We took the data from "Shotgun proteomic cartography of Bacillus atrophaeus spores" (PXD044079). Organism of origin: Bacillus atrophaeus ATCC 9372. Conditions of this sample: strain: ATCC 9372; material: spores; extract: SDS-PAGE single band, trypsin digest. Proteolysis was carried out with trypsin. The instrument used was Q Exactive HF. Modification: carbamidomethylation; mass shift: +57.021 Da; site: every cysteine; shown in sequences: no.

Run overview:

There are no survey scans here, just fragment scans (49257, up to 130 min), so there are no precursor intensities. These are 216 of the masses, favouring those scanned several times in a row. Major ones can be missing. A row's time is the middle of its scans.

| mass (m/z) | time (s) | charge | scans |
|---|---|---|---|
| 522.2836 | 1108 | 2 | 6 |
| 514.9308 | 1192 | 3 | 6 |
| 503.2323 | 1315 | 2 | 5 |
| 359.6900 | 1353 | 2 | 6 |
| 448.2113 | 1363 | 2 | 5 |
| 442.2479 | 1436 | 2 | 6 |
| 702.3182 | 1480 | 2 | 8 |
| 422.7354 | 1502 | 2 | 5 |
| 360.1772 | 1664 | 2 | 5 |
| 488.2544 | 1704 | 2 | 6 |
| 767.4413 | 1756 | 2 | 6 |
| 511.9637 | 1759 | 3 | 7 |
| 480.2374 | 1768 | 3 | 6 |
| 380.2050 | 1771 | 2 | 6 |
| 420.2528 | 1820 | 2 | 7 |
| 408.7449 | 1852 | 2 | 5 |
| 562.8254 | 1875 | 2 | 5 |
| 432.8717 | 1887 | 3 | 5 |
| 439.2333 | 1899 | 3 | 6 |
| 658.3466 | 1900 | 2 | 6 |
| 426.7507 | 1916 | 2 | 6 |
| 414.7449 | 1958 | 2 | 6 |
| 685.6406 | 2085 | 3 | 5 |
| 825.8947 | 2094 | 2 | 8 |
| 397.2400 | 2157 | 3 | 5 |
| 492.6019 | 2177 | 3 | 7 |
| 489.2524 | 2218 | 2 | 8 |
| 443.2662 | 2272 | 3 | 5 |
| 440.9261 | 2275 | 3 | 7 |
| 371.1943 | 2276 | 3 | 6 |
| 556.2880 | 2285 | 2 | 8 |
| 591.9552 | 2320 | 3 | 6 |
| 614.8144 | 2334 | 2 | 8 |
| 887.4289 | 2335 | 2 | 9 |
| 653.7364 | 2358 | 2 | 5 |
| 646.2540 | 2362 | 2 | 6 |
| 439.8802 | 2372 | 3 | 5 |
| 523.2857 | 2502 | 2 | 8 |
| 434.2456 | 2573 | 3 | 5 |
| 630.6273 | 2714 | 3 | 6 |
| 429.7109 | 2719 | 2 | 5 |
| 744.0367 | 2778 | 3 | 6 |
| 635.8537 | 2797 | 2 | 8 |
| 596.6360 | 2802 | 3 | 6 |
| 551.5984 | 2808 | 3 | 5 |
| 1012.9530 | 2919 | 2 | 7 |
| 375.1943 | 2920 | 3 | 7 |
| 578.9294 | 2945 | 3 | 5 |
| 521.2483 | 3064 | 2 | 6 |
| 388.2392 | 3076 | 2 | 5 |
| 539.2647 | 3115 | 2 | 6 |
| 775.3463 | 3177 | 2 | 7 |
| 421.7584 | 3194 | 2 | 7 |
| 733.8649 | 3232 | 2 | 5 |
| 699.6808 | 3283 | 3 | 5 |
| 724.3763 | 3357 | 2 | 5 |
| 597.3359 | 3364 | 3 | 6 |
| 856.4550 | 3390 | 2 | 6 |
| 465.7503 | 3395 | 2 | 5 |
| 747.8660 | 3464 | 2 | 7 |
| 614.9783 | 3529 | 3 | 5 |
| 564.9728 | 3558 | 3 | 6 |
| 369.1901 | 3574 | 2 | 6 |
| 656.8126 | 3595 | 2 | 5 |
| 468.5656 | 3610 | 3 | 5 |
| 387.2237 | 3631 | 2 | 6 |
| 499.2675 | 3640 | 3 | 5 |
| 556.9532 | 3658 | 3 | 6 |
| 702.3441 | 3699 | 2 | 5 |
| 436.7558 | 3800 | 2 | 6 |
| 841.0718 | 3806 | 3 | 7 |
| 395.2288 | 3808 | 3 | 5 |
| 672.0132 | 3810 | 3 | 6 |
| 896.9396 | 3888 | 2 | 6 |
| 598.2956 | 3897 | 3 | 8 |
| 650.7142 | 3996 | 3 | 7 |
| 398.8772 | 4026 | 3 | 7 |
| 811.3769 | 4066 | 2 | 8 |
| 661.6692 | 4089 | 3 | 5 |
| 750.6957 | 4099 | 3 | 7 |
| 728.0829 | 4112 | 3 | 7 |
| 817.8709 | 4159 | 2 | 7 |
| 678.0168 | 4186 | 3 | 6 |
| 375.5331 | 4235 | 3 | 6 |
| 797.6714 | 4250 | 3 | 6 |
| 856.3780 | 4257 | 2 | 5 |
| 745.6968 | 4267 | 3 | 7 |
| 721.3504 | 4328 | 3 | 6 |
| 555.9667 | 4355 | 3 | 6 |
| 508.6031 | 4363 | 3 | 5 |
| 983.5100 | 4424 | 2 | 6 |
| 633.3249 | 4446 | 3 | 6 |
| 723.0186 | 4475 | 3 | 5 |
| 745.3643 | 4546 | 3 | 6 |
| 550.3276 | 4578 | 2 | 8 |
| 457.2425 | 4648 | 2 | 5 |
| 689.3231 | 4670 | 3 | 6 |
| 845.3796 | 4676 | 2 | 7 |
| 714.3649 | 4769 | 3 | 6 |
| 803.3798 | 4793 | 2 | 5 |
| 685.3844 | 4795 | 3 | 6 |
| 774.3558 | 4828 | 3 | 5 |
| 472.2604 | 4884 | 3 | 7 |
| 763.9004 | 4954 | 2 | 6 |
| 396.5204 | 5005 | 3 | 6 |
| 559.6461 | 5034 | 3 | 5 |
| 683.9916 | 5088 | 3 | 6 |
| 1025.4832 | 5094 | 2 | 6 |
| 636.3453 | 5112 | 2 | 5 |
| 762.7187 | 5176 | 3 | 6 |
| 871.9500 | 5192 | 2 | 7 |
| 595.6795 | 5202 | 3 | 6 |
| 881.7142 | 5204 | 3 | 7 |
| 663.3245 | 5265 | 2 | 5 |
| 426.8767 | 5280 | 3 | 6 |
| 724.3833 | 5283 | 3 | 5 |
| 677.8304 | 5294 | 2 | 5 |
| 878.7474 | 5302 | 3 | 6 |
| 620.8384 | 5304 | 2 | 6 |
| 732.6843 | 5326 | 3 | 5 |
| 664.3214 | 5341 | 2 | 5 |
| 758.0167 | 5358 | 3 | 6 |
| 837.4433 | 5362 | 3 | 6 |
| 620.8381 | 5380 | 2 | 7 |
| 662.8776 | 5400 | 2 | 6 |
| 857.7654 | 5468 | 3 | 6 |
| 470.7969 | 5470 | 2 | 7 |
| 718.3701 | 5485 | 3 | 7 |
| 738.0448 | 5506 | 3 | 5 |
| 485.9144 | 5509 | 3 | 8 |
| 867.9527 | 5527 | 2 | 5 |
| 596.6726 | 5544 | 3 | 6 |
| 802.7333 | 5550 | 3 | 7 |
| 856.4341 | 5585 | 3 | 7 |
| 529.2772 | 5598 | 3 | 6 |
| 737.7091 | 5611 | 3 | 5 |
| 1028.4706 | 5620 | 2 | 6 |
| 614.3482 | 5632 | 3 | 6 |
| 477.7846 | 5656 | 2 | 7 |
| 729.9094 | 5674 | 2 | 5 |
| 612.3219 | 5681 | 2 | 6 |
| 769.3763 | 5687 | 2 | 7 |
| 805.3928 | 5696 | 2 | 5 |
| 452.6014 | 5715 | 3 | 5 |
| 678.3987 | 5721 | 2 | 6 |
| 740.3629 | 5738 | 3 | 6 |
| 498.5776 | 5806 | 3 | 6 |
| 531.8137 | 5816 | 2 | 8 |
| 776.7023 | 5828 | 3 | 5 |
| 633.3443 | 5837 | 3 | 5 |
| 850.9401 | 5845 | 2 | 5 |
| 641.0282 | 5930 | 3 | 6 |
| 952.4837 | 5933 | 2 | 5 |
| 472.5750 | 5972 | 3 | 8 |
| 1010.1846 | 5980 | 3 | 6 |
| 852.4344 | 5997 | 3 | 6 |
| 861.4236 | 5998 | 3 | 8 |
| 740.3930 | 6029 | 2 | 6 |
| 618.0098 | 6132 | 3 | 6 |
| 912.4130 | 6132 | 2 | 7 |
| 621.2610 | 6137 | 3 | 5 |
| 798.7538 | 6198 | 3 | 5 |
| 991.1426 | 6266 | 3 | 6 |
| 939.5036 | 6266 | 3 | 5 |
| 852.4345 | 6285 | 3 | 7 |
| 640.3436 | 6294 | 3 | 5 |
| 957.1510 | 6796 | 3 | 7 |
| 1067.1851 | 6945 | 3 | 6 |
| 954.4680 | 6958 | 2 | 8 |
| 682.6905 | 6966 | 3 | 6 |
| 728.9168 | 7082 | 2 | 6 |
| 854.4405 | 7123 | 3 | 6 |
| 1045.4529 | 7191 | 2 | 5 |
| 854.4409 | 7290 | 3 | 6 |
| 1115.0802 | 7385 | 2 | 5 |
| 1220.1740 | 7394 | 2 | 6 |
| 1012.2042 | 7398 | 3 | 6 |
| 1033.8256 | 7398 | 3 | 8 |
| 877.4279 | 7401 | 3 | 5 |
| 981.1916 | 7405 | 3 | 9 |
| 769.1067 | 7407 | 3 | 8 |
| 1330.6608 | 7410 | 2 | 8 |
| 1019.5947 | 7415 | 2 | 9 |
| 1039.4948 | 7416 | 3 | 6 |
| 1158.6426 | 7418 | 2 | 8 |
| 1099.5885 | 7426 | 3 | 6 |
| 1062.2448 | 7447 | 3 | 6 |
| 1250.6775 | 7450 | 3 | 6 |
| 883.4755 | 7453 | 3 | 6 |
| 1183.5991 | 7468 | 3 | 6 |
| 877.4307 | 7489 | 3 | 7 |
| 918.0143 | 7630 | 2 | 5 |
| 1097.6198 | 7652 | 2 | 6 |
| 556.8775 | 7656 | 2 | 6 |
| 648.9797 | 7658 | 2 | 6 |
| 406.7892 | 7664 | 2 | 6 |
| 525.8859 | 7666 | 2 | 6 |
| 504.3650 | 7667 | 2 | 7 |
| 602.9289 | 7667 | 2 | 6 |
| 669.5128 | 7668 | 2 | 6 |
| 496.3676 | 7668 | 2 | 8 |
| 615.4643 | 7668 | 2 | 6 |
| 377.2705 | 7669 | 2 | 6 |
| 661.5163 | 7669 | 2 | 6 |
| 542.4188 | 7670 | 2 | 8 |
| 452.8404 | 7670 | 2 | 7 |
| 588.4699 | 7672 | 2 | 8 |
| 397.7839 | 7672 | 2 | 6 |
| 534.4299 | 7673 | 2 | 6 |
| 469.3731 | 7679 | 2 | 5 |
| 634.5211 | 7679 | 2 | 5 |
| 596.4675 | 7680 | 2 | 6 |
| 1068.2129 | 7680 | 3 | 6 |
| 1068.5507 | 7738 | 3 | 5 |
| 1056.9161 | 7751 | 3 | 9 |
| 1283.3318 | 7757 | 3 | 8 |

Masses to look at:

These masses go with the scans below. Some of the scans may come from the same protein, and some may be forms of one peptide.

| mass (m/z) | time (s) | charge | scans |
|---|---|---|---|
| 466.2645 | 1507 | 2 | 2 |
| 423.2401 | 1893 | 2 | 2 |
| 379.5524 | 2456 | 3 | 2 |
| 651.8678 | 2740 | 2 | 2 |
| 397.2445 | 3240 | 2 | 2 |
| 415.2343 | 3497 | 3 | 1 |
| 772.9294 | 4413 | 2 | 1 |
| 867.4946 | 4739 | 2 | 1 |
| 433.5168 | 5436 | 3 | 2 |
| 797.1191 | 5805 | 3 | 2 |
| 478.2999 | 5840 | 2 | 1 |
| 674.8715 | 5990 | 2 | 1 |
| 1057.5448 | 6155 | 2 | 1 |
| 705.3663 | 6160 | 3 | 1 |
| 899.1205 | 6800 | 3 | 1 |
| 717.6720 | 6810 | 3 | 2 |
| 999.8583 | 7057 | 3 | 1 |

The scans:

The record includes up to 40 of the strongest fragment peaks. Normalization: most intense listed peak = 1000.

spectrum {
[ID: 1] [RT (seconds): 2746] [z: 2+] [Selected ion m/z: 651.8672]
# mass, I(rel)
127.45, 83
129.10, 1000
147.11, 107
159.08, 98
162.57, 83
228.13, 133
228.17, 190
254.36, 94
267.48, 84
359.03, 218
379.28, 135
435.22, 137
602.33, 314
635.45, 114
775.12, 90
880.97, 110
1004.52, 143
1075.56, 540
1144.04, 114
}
First choice: VKAEDVIISGSGK
P(correct): 0.90
Peaks accounted for: 129.10 = y1-H2O; 1075.56 = y11; 602.33 = y12^2; 228.17 = b2; 1004.52 = y10; 435.22 = y5; 147.11 = y1

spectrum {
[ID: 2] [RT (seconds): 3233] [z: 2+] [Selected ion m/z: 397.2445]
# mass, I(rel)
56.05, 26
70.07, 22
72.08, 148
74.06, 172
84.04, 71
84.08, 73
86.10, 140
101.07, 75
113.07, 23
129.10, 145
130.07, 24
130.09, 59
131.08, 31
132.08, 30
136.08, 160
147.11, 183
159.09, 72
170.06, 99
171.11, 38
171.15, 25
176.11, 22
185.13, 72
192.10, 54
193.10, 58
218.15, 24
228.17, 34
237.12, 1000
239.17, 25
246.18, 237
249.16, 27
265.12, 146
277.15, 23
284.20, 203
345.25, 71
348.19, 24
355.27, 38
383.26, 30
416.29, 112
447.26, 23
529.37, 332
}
First choice: TYLAVVK
P(correct): 0.99
Peaks accounted for: 237.12 = a2; 529.37 = y5; 246.18 = y2; 284.20 = internal LAV; 147.11 = y1; 74.06 = a1; 136.08 = immonium Y; 72.08 = immonium V; 265.12 = b2; 129.10 = y1-H2O; 86.10 = immonium L/I; 416.29 = y4; 84.08 = immonium K-NH3; 185.13 = internal LA; 345.25 = y3; 130.09 = y1-NH3; 171.11 = internal AV; 228.17 = y2-H2O; 383.26 = internal LAVV; 249.16 = internal YL-CO; 348.19 = internal YLA; 447.26 = internal YLAV; 277.15 = internal YL

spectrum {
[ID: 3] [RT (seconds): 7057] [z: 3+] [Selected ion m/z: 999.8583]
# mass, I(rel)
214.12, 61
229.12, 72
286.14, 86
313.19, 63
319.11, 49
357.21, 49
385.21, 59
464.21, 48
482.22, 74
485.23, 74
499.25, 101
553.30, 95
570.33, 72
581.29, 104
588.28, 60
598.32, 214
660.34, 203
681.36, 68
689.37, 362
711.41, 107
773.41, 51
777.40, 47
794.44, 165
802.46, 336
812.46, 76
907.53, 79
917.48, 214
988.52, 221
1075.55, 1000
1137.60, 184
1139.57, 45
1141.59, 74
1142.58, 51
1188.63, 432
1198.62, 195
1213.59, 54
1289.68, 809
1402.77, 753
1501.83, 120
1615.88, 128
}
First choice: no confident match
Seems to contain ions of: LGDVNVLTISADLPFAQAR (2+, m/z 1000.55): 286.14 = b3; 385.21 = b4; 499.25 = b5; 598.32 = b6; 689.37 = y6; 711.41 = b7; 802.46 = y7; 812.46 = b8; 917.48 = y8; 988.52 = y9; 1075.55 = y10; 1188.63 = y11; 1289.68 = y12; 1402.77 = y13; 1501.83 = y14; 1615.88 = y15

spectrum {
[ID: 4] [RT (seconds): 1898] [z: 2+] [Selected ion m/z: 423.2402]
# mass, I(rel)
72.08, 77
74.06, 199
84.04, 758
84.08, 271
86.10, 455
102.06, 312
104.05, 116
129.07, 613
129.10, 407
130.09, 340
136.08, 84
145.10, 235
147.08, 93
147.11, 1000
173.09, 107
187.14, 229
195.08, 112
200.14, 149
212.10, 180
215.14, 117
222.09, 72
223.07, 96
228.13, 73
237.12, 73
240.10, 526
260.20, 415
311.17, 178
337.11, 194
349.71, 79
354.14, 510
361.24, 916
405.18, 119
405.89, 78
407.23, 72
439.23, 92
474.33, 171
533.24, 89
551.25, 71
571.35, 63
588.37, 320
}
First choice: EQNITIK
P(correct): 0.90
Peaks accounted for: 147.11 = y1; 361.24 = y3; 84.04 = immonium E-H2O; 240.10 = b2-H2O; 354.14 = b3-H2O; 86.10 = immonium L/I; 260.20 = y2; 129.10 = y1-H2O; 130.09 = y1-NH3; 588.37 = y5; 102.06 = a1; 84.08 = immonium K-NH3; 187.14 = internal IT-CO; 74.06 = immonium T; 474.33 = y4; 200.14 = internal NI-CO; 215.14 = internal IT; 349.71 = y6-H2O^2; 228.13 = internal NI; 571.35 = y5-NH3

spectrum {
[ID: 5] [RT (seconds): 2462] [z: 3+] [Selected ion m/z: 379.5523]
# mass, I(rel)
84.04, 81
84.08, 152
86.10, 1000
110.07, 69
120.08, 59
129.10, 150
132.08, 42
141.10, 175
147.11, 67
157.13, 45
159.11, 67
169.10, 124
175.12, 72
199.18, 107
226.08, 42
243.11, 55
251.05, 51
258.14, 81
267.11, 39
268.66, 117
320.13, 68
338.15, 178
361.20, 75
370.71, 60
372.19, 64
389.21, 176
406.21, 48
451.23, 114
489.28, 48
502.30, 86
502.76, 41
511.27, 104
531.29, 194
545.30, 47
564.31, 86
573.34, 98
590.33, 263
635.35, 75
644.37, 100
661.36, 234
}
First choice: AEHLLAINQK
P(correct): 0.99
Peaks accounted for: 86.10 = immonium L/I; 338.15 = b3; 389.21 = y3; 84.08 = immonium K-NH3; 129.10 = y1-H2O; 451.23 = b4; 573.34 = y5; 564.31 = b5; 502.30 = y4; 258.14 = y2-NH3; 84.04 = immonium E-H2O; 635.35 = b6; 110.07 = immonium H; 320.13 = b3-H2O; 147.11 = y1; 372.19 = y3-NH3; 243.11 = internal NQ; 267.11 = internal EH

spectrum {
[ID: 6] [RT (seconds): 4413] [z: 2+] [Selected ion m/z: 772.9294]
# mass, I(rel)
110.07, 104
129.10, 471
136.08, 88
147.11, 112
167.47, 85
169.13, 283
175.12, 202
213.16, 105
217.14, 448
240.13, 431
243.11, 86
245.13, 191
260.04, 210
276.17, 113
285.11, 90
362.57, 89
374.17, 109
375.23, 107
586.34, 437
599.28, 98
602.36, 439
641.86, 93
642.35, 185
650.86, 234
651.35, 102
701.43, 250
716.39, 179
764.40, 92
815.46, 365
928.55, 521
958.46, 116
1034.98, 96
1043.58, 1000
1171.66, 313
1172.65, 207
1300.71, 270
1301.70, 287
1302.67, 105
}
First choice: LMEKDLNVNIVTR
P(correct): 0.99
Peaks accounted for: 1043.58 = y9; 928.55 = y8; 217.14 = a2; 602.36 = y5; 586.34 = y10^2; 815.46 = y7; 1171.66 = y10; 1300.71 = y11; 701.43 = y6; 650.86 = y11^2; 175.12 = y1; 245.13 = b2; 642.35 = y11-NH3^2; 716.39 = y12^2; 276.17 = y2; 374.17 = b3; 375.23 = y3; 213.16 = internal IV; 599.28 = b5-H2O; 641.86 = y11-H2O^2

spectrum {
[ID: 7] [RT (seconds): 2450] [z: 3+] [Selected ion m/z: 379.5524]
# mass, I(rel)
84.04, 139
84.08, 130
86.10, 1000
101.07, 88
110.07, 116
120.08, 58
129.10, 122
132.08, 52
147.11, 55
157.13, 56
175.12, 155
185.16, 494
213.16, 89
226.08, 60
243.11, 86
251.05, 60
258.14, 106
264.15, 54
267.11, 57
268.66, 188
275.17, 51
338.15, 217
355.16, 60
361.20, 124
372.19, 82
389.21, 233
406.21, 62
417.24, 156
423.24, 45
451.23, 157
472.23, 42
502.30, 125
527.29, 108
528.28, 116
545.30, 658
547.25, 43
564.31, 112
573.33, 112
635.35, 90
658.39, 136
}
The same precursor as scan 5 and at about the same time. Recurring here: scan 5's b3, b4, b5, b6, y1, y3, y4 and y5.
First choice: AEHLLAINQK
P(correct): 0.99
Peaks accounted for: 86.10 = immonium L/I; 389.21 = y3; 338.15 = b3; 451.23 = b4; 84.04 = immonium E-H2O; 84.08 = immonium K-NH3; 502.30 = y4; 129.10 = y1-H2O; 110.07 = immonium H; 573.33 = y5; 564.31 = b5; 258.14 = y2-NH3; 635.35 = b6; 101.07 = immonium Q; 243.11 = internal NQ; 372.19 = y3-NH3; 267.11 = internal EH; 147.11 = y1; 275.17 = y2; 423.24 = a4

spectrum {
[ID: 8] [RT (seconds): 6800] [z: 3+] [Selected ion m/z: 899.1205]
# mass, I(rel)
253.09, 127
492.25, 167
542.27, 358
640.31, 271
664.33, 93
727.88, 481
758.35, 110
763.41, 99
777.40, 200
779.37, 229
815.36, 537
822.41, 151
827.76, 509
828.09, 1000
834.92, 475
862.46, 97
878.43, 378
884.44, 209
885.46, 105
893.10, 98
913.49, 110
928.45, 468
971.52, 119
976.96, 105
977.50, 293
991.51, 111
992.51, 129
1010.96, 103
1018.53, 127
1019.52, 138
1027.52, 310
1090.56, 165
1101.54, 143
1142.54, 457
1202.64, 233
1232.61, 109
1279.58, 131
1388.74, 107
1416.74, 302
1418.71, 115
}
First choice: VDPYLRPLYDALHDVLGTDHTER
P(correct): 0.90
Peaks accounted for: 828.09 = y21^3+i; 815.36 = y7; 827.76 = y21^3; 834.92 = b14^2; 928.45 = y8; 1142.54 = y10; 542.27 = y4; 1027.52 = y9; 1416.74 = b12; 640.31 = y11^2; 777.40 = b13^2; 1279.58 = y11; 253.09 = internal HD; 758.35 = y6; 1232.61 = b10; 893.10 = prec-H2O^3

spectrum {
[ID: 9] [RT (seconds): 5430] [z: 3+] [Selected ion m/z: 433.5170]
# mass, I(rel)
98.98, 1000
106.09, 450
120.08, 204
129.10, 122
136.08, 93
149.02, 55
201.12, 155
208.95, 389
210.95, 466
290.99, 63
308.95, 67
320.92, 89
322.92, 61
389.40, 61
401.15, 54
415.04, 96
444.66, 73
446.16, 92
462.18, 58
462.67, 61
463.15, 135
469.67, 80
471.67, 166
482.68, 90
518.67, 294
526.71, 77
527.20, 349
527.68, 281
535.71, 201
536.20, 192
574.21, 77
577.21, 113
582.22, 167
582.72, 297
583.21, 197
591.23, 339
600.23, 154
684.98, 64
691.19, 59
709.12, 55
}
First choice: none found

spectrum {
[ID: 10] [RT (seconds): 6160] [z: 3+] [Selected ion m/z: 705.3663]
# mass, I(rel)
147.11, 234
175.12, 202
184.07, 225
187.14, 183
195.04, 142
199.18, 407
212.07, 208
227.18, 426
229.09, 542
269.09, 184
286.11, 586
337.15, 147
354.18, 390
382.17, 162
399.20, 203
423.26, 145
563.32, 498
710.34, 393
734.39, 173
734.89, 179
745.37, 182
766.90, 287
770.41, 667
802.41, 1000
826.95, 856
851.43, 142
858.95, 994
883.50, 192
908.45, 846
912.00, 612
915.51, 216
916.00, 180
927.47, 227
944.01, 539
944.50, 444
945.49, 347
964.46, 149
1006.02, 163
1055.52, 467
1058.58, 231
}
First choice: LKSTDEALSLFGNQDAYLK as its M+1 isotope
P(correct): 0.90
Peaks accounted for: 908.45 = y8; 1055.52 = y9; 945.49 = b9; 147.11 = y1; 1058.58 = b10; 927.47 = b9-H2O; 745.37 = b7; 423.26 = y3; 851.43 = y7

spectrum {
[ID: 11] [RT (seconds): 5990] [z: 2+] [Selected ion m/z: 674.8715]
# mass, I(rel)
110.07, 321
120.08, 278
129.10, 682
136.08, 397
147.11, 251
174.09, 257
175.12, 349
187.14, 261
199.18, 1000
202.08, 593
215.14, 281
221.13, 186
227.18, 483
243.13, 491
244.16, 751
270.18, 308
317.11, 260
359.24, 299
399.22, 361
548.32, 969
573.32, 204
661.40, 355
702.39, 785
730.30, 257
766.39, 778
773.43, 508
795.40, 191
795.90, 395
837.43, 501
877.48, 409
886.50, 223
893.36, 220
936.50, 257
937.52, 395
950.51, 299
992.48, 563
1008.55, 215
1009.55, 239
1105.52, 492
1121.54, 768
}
First choice: GVIEIAPLAYM[Oxidation]R
P(correct): 0.90
Peaks accounted for: 702.39 = y6-CH4SO; 766.39 = y6; 129.10 = a2; 773.43 = y7-CH4SO; 837.43 = y7; 136.08 = immonium Y; 399.22 = b4; 175.12 = y1; 270.18 = b3; 950.51 = y8

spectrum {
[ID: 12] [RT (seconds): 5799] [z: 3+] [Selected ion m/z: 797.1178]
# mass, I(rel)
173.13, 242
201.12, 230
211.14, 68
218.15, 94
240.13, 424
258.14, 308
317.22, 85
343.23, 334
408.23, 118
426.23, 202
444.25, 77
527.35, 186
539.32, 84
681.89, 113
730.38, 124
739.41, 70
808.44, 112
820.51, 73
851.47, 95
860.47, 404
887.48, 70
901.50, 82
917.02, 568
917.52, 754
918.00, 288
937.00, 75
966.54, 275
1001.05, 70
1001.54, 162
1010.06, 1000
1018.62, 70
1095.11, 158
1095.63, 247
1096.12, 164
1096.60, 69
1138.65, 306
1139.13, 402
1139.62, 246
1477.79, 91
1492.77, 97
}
First choice: ISGISVIELDQTDVVRHPLVAK
P(correct): 0.99
Peaks accounted for: 1010.06 = y18^2; 917.52 = y16^2+i; 917.02 = y16^2; 240.13 = b3-H2O; 860.47 = y15^2; 258.14 = b3; 966.54 = y17^2; 173.13 = a2; 201.12 = b2; 527.35 = y5; 1001.54 = y18-NH3^2; 1095.11 = y20^2; 681.89 = y12^2; 218.15 = y2; 317.22 = y3; 539.32 = b6-H2O; 820.51 = y7; 739.41 = y13^2; 1001.05 = y18-H2O^2; 211.14 = internal PL

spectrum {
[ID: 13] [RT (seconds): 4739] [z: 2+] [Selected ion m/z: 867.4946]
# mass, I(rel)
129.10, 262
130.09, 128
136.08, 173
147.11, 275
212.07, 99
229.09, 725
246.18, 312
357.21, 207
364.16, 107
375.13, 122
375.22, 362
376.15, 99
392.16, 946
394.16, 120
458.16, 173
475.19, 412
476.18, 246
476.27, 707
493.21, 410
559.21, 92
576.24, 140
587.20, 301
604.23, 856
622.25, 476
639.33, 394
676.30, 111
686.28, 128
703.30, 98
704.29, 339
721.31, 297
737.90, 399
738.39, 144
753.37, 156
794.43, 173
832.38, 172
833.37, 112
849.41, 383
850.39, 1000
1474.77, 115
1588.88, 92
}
First choice: KGIEISERDVIYAIK
P(correct): 0.60
Peaks accounted for: 737.90 = b13^2; 147.11 = y1; 129.10 = y1-H2O; 136.08 = immonium Y; 794.43 = b14^2; 130.09 = y1-NH3; 1474.77 = b13; 1588.88 = y14-NH3

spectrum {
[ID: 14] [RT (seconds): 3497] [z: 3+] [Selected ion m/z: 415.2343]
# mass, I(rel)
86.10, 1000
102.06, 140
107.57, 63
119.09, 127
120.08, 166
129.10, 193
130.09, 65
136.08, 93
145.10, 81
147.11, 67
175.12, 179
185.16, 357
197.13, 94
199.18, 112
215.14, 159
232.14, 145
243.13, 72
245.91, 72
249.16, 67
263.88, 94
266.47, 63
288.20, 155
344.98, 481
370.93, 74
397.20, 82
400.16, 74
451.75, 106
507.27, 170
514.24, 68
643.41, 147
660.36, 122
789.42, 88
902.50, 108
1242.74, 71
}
First choice: VLELEDKELR
P(correct): 0.99
Peaks accounted for: 86.10 = immonium L/I; 185.16 = a2; 175.12 = y1; 507.27 = y8-H2O^2; 215.14 = internal LE-CO; 288.20 = y2; 102.06 = immonium E; 660.36 = y5; 902.50 = y7; 451.75 = y7^2; 789.42 = y6; 243.13 = internal LE

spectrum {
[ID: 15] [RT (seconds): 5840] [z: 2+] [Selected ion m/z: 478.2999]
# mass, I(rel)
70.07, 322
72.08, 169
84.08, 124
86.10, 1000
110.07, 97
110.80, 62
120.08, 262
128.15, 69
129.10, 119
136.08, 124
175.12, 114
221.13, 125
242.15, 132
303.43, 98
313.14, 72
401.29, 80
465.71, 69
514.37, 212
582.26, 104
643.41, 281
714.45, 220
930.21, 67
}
First choice: AGLAEILIR
P(correct): 0.99
Peaks accounted for: 86.10 = immonium L/I; 643.41 = y5; 714.45 = y6; 514.37 = y4; 242.15 = b3; 175.12 = y1; 401.29 = y3

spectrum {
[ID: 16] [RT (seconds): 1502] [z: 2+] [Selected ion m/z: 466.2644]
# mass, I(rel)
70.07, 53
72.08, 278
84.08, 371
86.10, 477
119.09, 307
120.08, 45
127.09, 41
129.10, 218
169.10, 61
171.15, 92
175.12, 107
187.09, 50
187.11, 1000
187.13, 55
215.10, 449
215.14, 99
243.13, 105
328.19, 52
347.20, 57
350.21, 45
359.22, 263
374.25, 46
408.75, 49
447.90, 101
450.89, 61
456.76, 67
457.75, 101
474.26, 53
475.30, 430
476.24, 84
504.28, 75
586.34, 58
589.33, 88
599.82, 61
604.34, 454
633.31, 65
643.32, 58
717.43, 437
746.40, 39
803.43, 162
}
First choice: KGIEISER
P(correct): 0.95
Peaks accounted for: 86.10 = immonium L/I; 84.08 = immonium K-NH3; 803.43 = y7; 175.12 = y1; 457.75 = prec-NH3^2; 504.28 = y4; 633.31 = y5; 169.10 = b2-NH3; 746.40 = y6
Probably co-isolated: DVLETARK (2+, m/z 466.26): 215.10 = b2; 328.19 = b3; 374.25 = y3; 475.30 = y4; 604.34 = y5; 717.43 = y6

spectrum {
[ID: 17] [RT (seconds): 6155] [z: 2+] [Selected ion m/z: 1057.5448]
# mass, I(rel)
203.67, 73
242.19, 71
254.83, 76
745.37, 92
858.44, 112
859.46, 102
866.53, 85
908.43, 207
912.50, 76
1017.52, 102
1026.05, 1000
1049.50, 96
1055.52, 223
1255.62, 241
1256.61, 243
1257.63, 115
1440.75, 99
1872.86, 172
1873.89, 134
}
First choice: LKSTDEALSLFGNQDAYLK as its M+1 isotope
P(correct): 0.90
Peaks accounted for: 1256.61 = y11+i; 1255.62 = y11; 1055.52 = y9; 908.43 = y8; 858.44 = b8; 745.37 = b7; 242.19 = b2

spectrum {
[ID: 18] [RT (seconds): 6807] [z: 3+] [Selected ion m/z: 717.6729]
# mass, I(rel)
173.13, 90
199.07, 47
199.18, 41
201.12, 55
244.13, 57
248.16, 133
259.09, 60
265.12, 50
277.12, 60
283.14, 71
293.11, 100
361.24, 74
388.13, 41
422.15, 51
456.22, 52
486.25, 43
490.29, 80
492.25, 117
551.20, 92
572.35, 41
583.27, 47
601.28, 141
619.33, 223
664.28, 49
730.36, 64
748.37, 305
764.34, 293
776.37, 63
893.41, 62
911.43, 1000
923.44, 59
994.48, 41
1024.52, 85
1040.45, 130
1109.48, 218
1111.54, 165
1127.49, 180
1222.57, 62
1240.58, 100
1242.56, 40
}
First choice: KDELDYFESIYEEEITK
P(correct): 0.99
Peaks accounted for: 748.37 = y6; 764.34 = b6; 619.33 = y5; 1109.48 = b9-H2O; 1127.49 = b9; 1111.54 = y9; 601.28 = b5; 248.16 = y2; 1040.45 = b8; 1240.58 = b10; 293.11 = internal YE; 551.20 = internal YEEE; 173.13 = internal SI-CO; 1024.52 = y8; 490.29 = y4; 361.24 = y3; 730.36 = y6-H2O; 893.41 = b7-H2O; 1222.57 = b10-H2O; 277.12 = internal FE; 259.09 = internal EE; 244.13 = b2; 201.12 = internal SI; 422.15 = internal YEE; 583.27 = b5-H2O; 486.25 = b4; 388.13 = internal EEE

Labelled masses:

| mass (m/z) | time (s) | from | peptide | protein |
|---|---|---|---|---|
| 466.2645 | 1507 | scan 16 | KGIEISER | PhoH-like protein (A0ABN3ZC73) |
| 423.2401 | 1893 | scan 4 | EQNITIK | dnaK |
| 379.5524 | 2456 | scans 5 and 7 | AEHLLAINQK | PhoH-like protein (A0ABN3ZC73) |
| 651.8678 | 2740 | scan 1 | VKAEDVIISGSGK | YhbE (A0ABN3Z6F1) |
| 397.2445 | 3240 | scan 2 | TYLAVVK | PhoH-like protein (A0ABN3ZC73) |
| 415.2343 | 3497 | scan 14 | VLELEDKELR | ABC transporter ATP-binding protein (A0ABM5M2Y9) |
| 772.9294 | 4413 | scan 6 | LMEKDLNVNIVTR | PhoH-like protein (A0ABN3ZC73) |
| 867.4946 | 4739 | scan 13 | KGIEISERDVIYAIK (uncertain) | PhoH-like protein (A0ABN3ZC73), if the peptide is right |
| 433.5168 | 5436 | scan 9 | no label | - |
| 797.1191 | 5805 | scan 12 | ISGISVIELDQTDVVRHPLVAK | PhoH-like protein (A0ABN3ZC73) |
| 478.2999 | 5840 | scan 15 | AGLAEILIR | ABC transporter ATP-binding protein (A0ABM5M2Y9) |
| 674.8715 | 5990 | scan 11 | GVIEIAPLAYM[Oxidation]R | PhoH-like protein (A0ABN3ZC73) |
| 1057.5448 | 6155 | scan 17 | LKSTDEALSLFGNQDAYLK as its M+1 isotope | PhoH-like protein (A0ABN3ZC73) |
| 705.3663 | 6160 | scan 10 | LKSTDEALSLFGNQDAYLK as its M+1 isotope | PhoH-like protein (A0ABN3ZC73) |
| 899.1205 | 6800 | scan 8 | VDPYLRPLYDALHDVLGTDHTER | PhoH-like protein (A0ABN3ZC73) |
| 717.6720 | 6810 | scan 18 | KDELDYFESIYEEEITK | PhoH-like protein (A0ABN3ZC73) |
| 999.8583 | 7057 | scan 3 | no label | - |

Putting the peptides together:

- Scans 2, 5, 6, 7, 8, 10, 11, 12, 16, 17 and 18: 9 peptides of PhoH-like protein (BATR1942_10980, A0ABN3ZC73). These scans cover residues 2-43, 72-79, 90-106, 144-150, 187-209, 214-225 and 289-310 of its 319 residues. Scan 13 may belong here too.
- Scans 14 and 15: 2 peptides of ABC transporter ATP-binding protein (BATR1942_18250, A0ABM5M2Y9). These scans cover residues 169-177 and 227-236 of its 541 residues.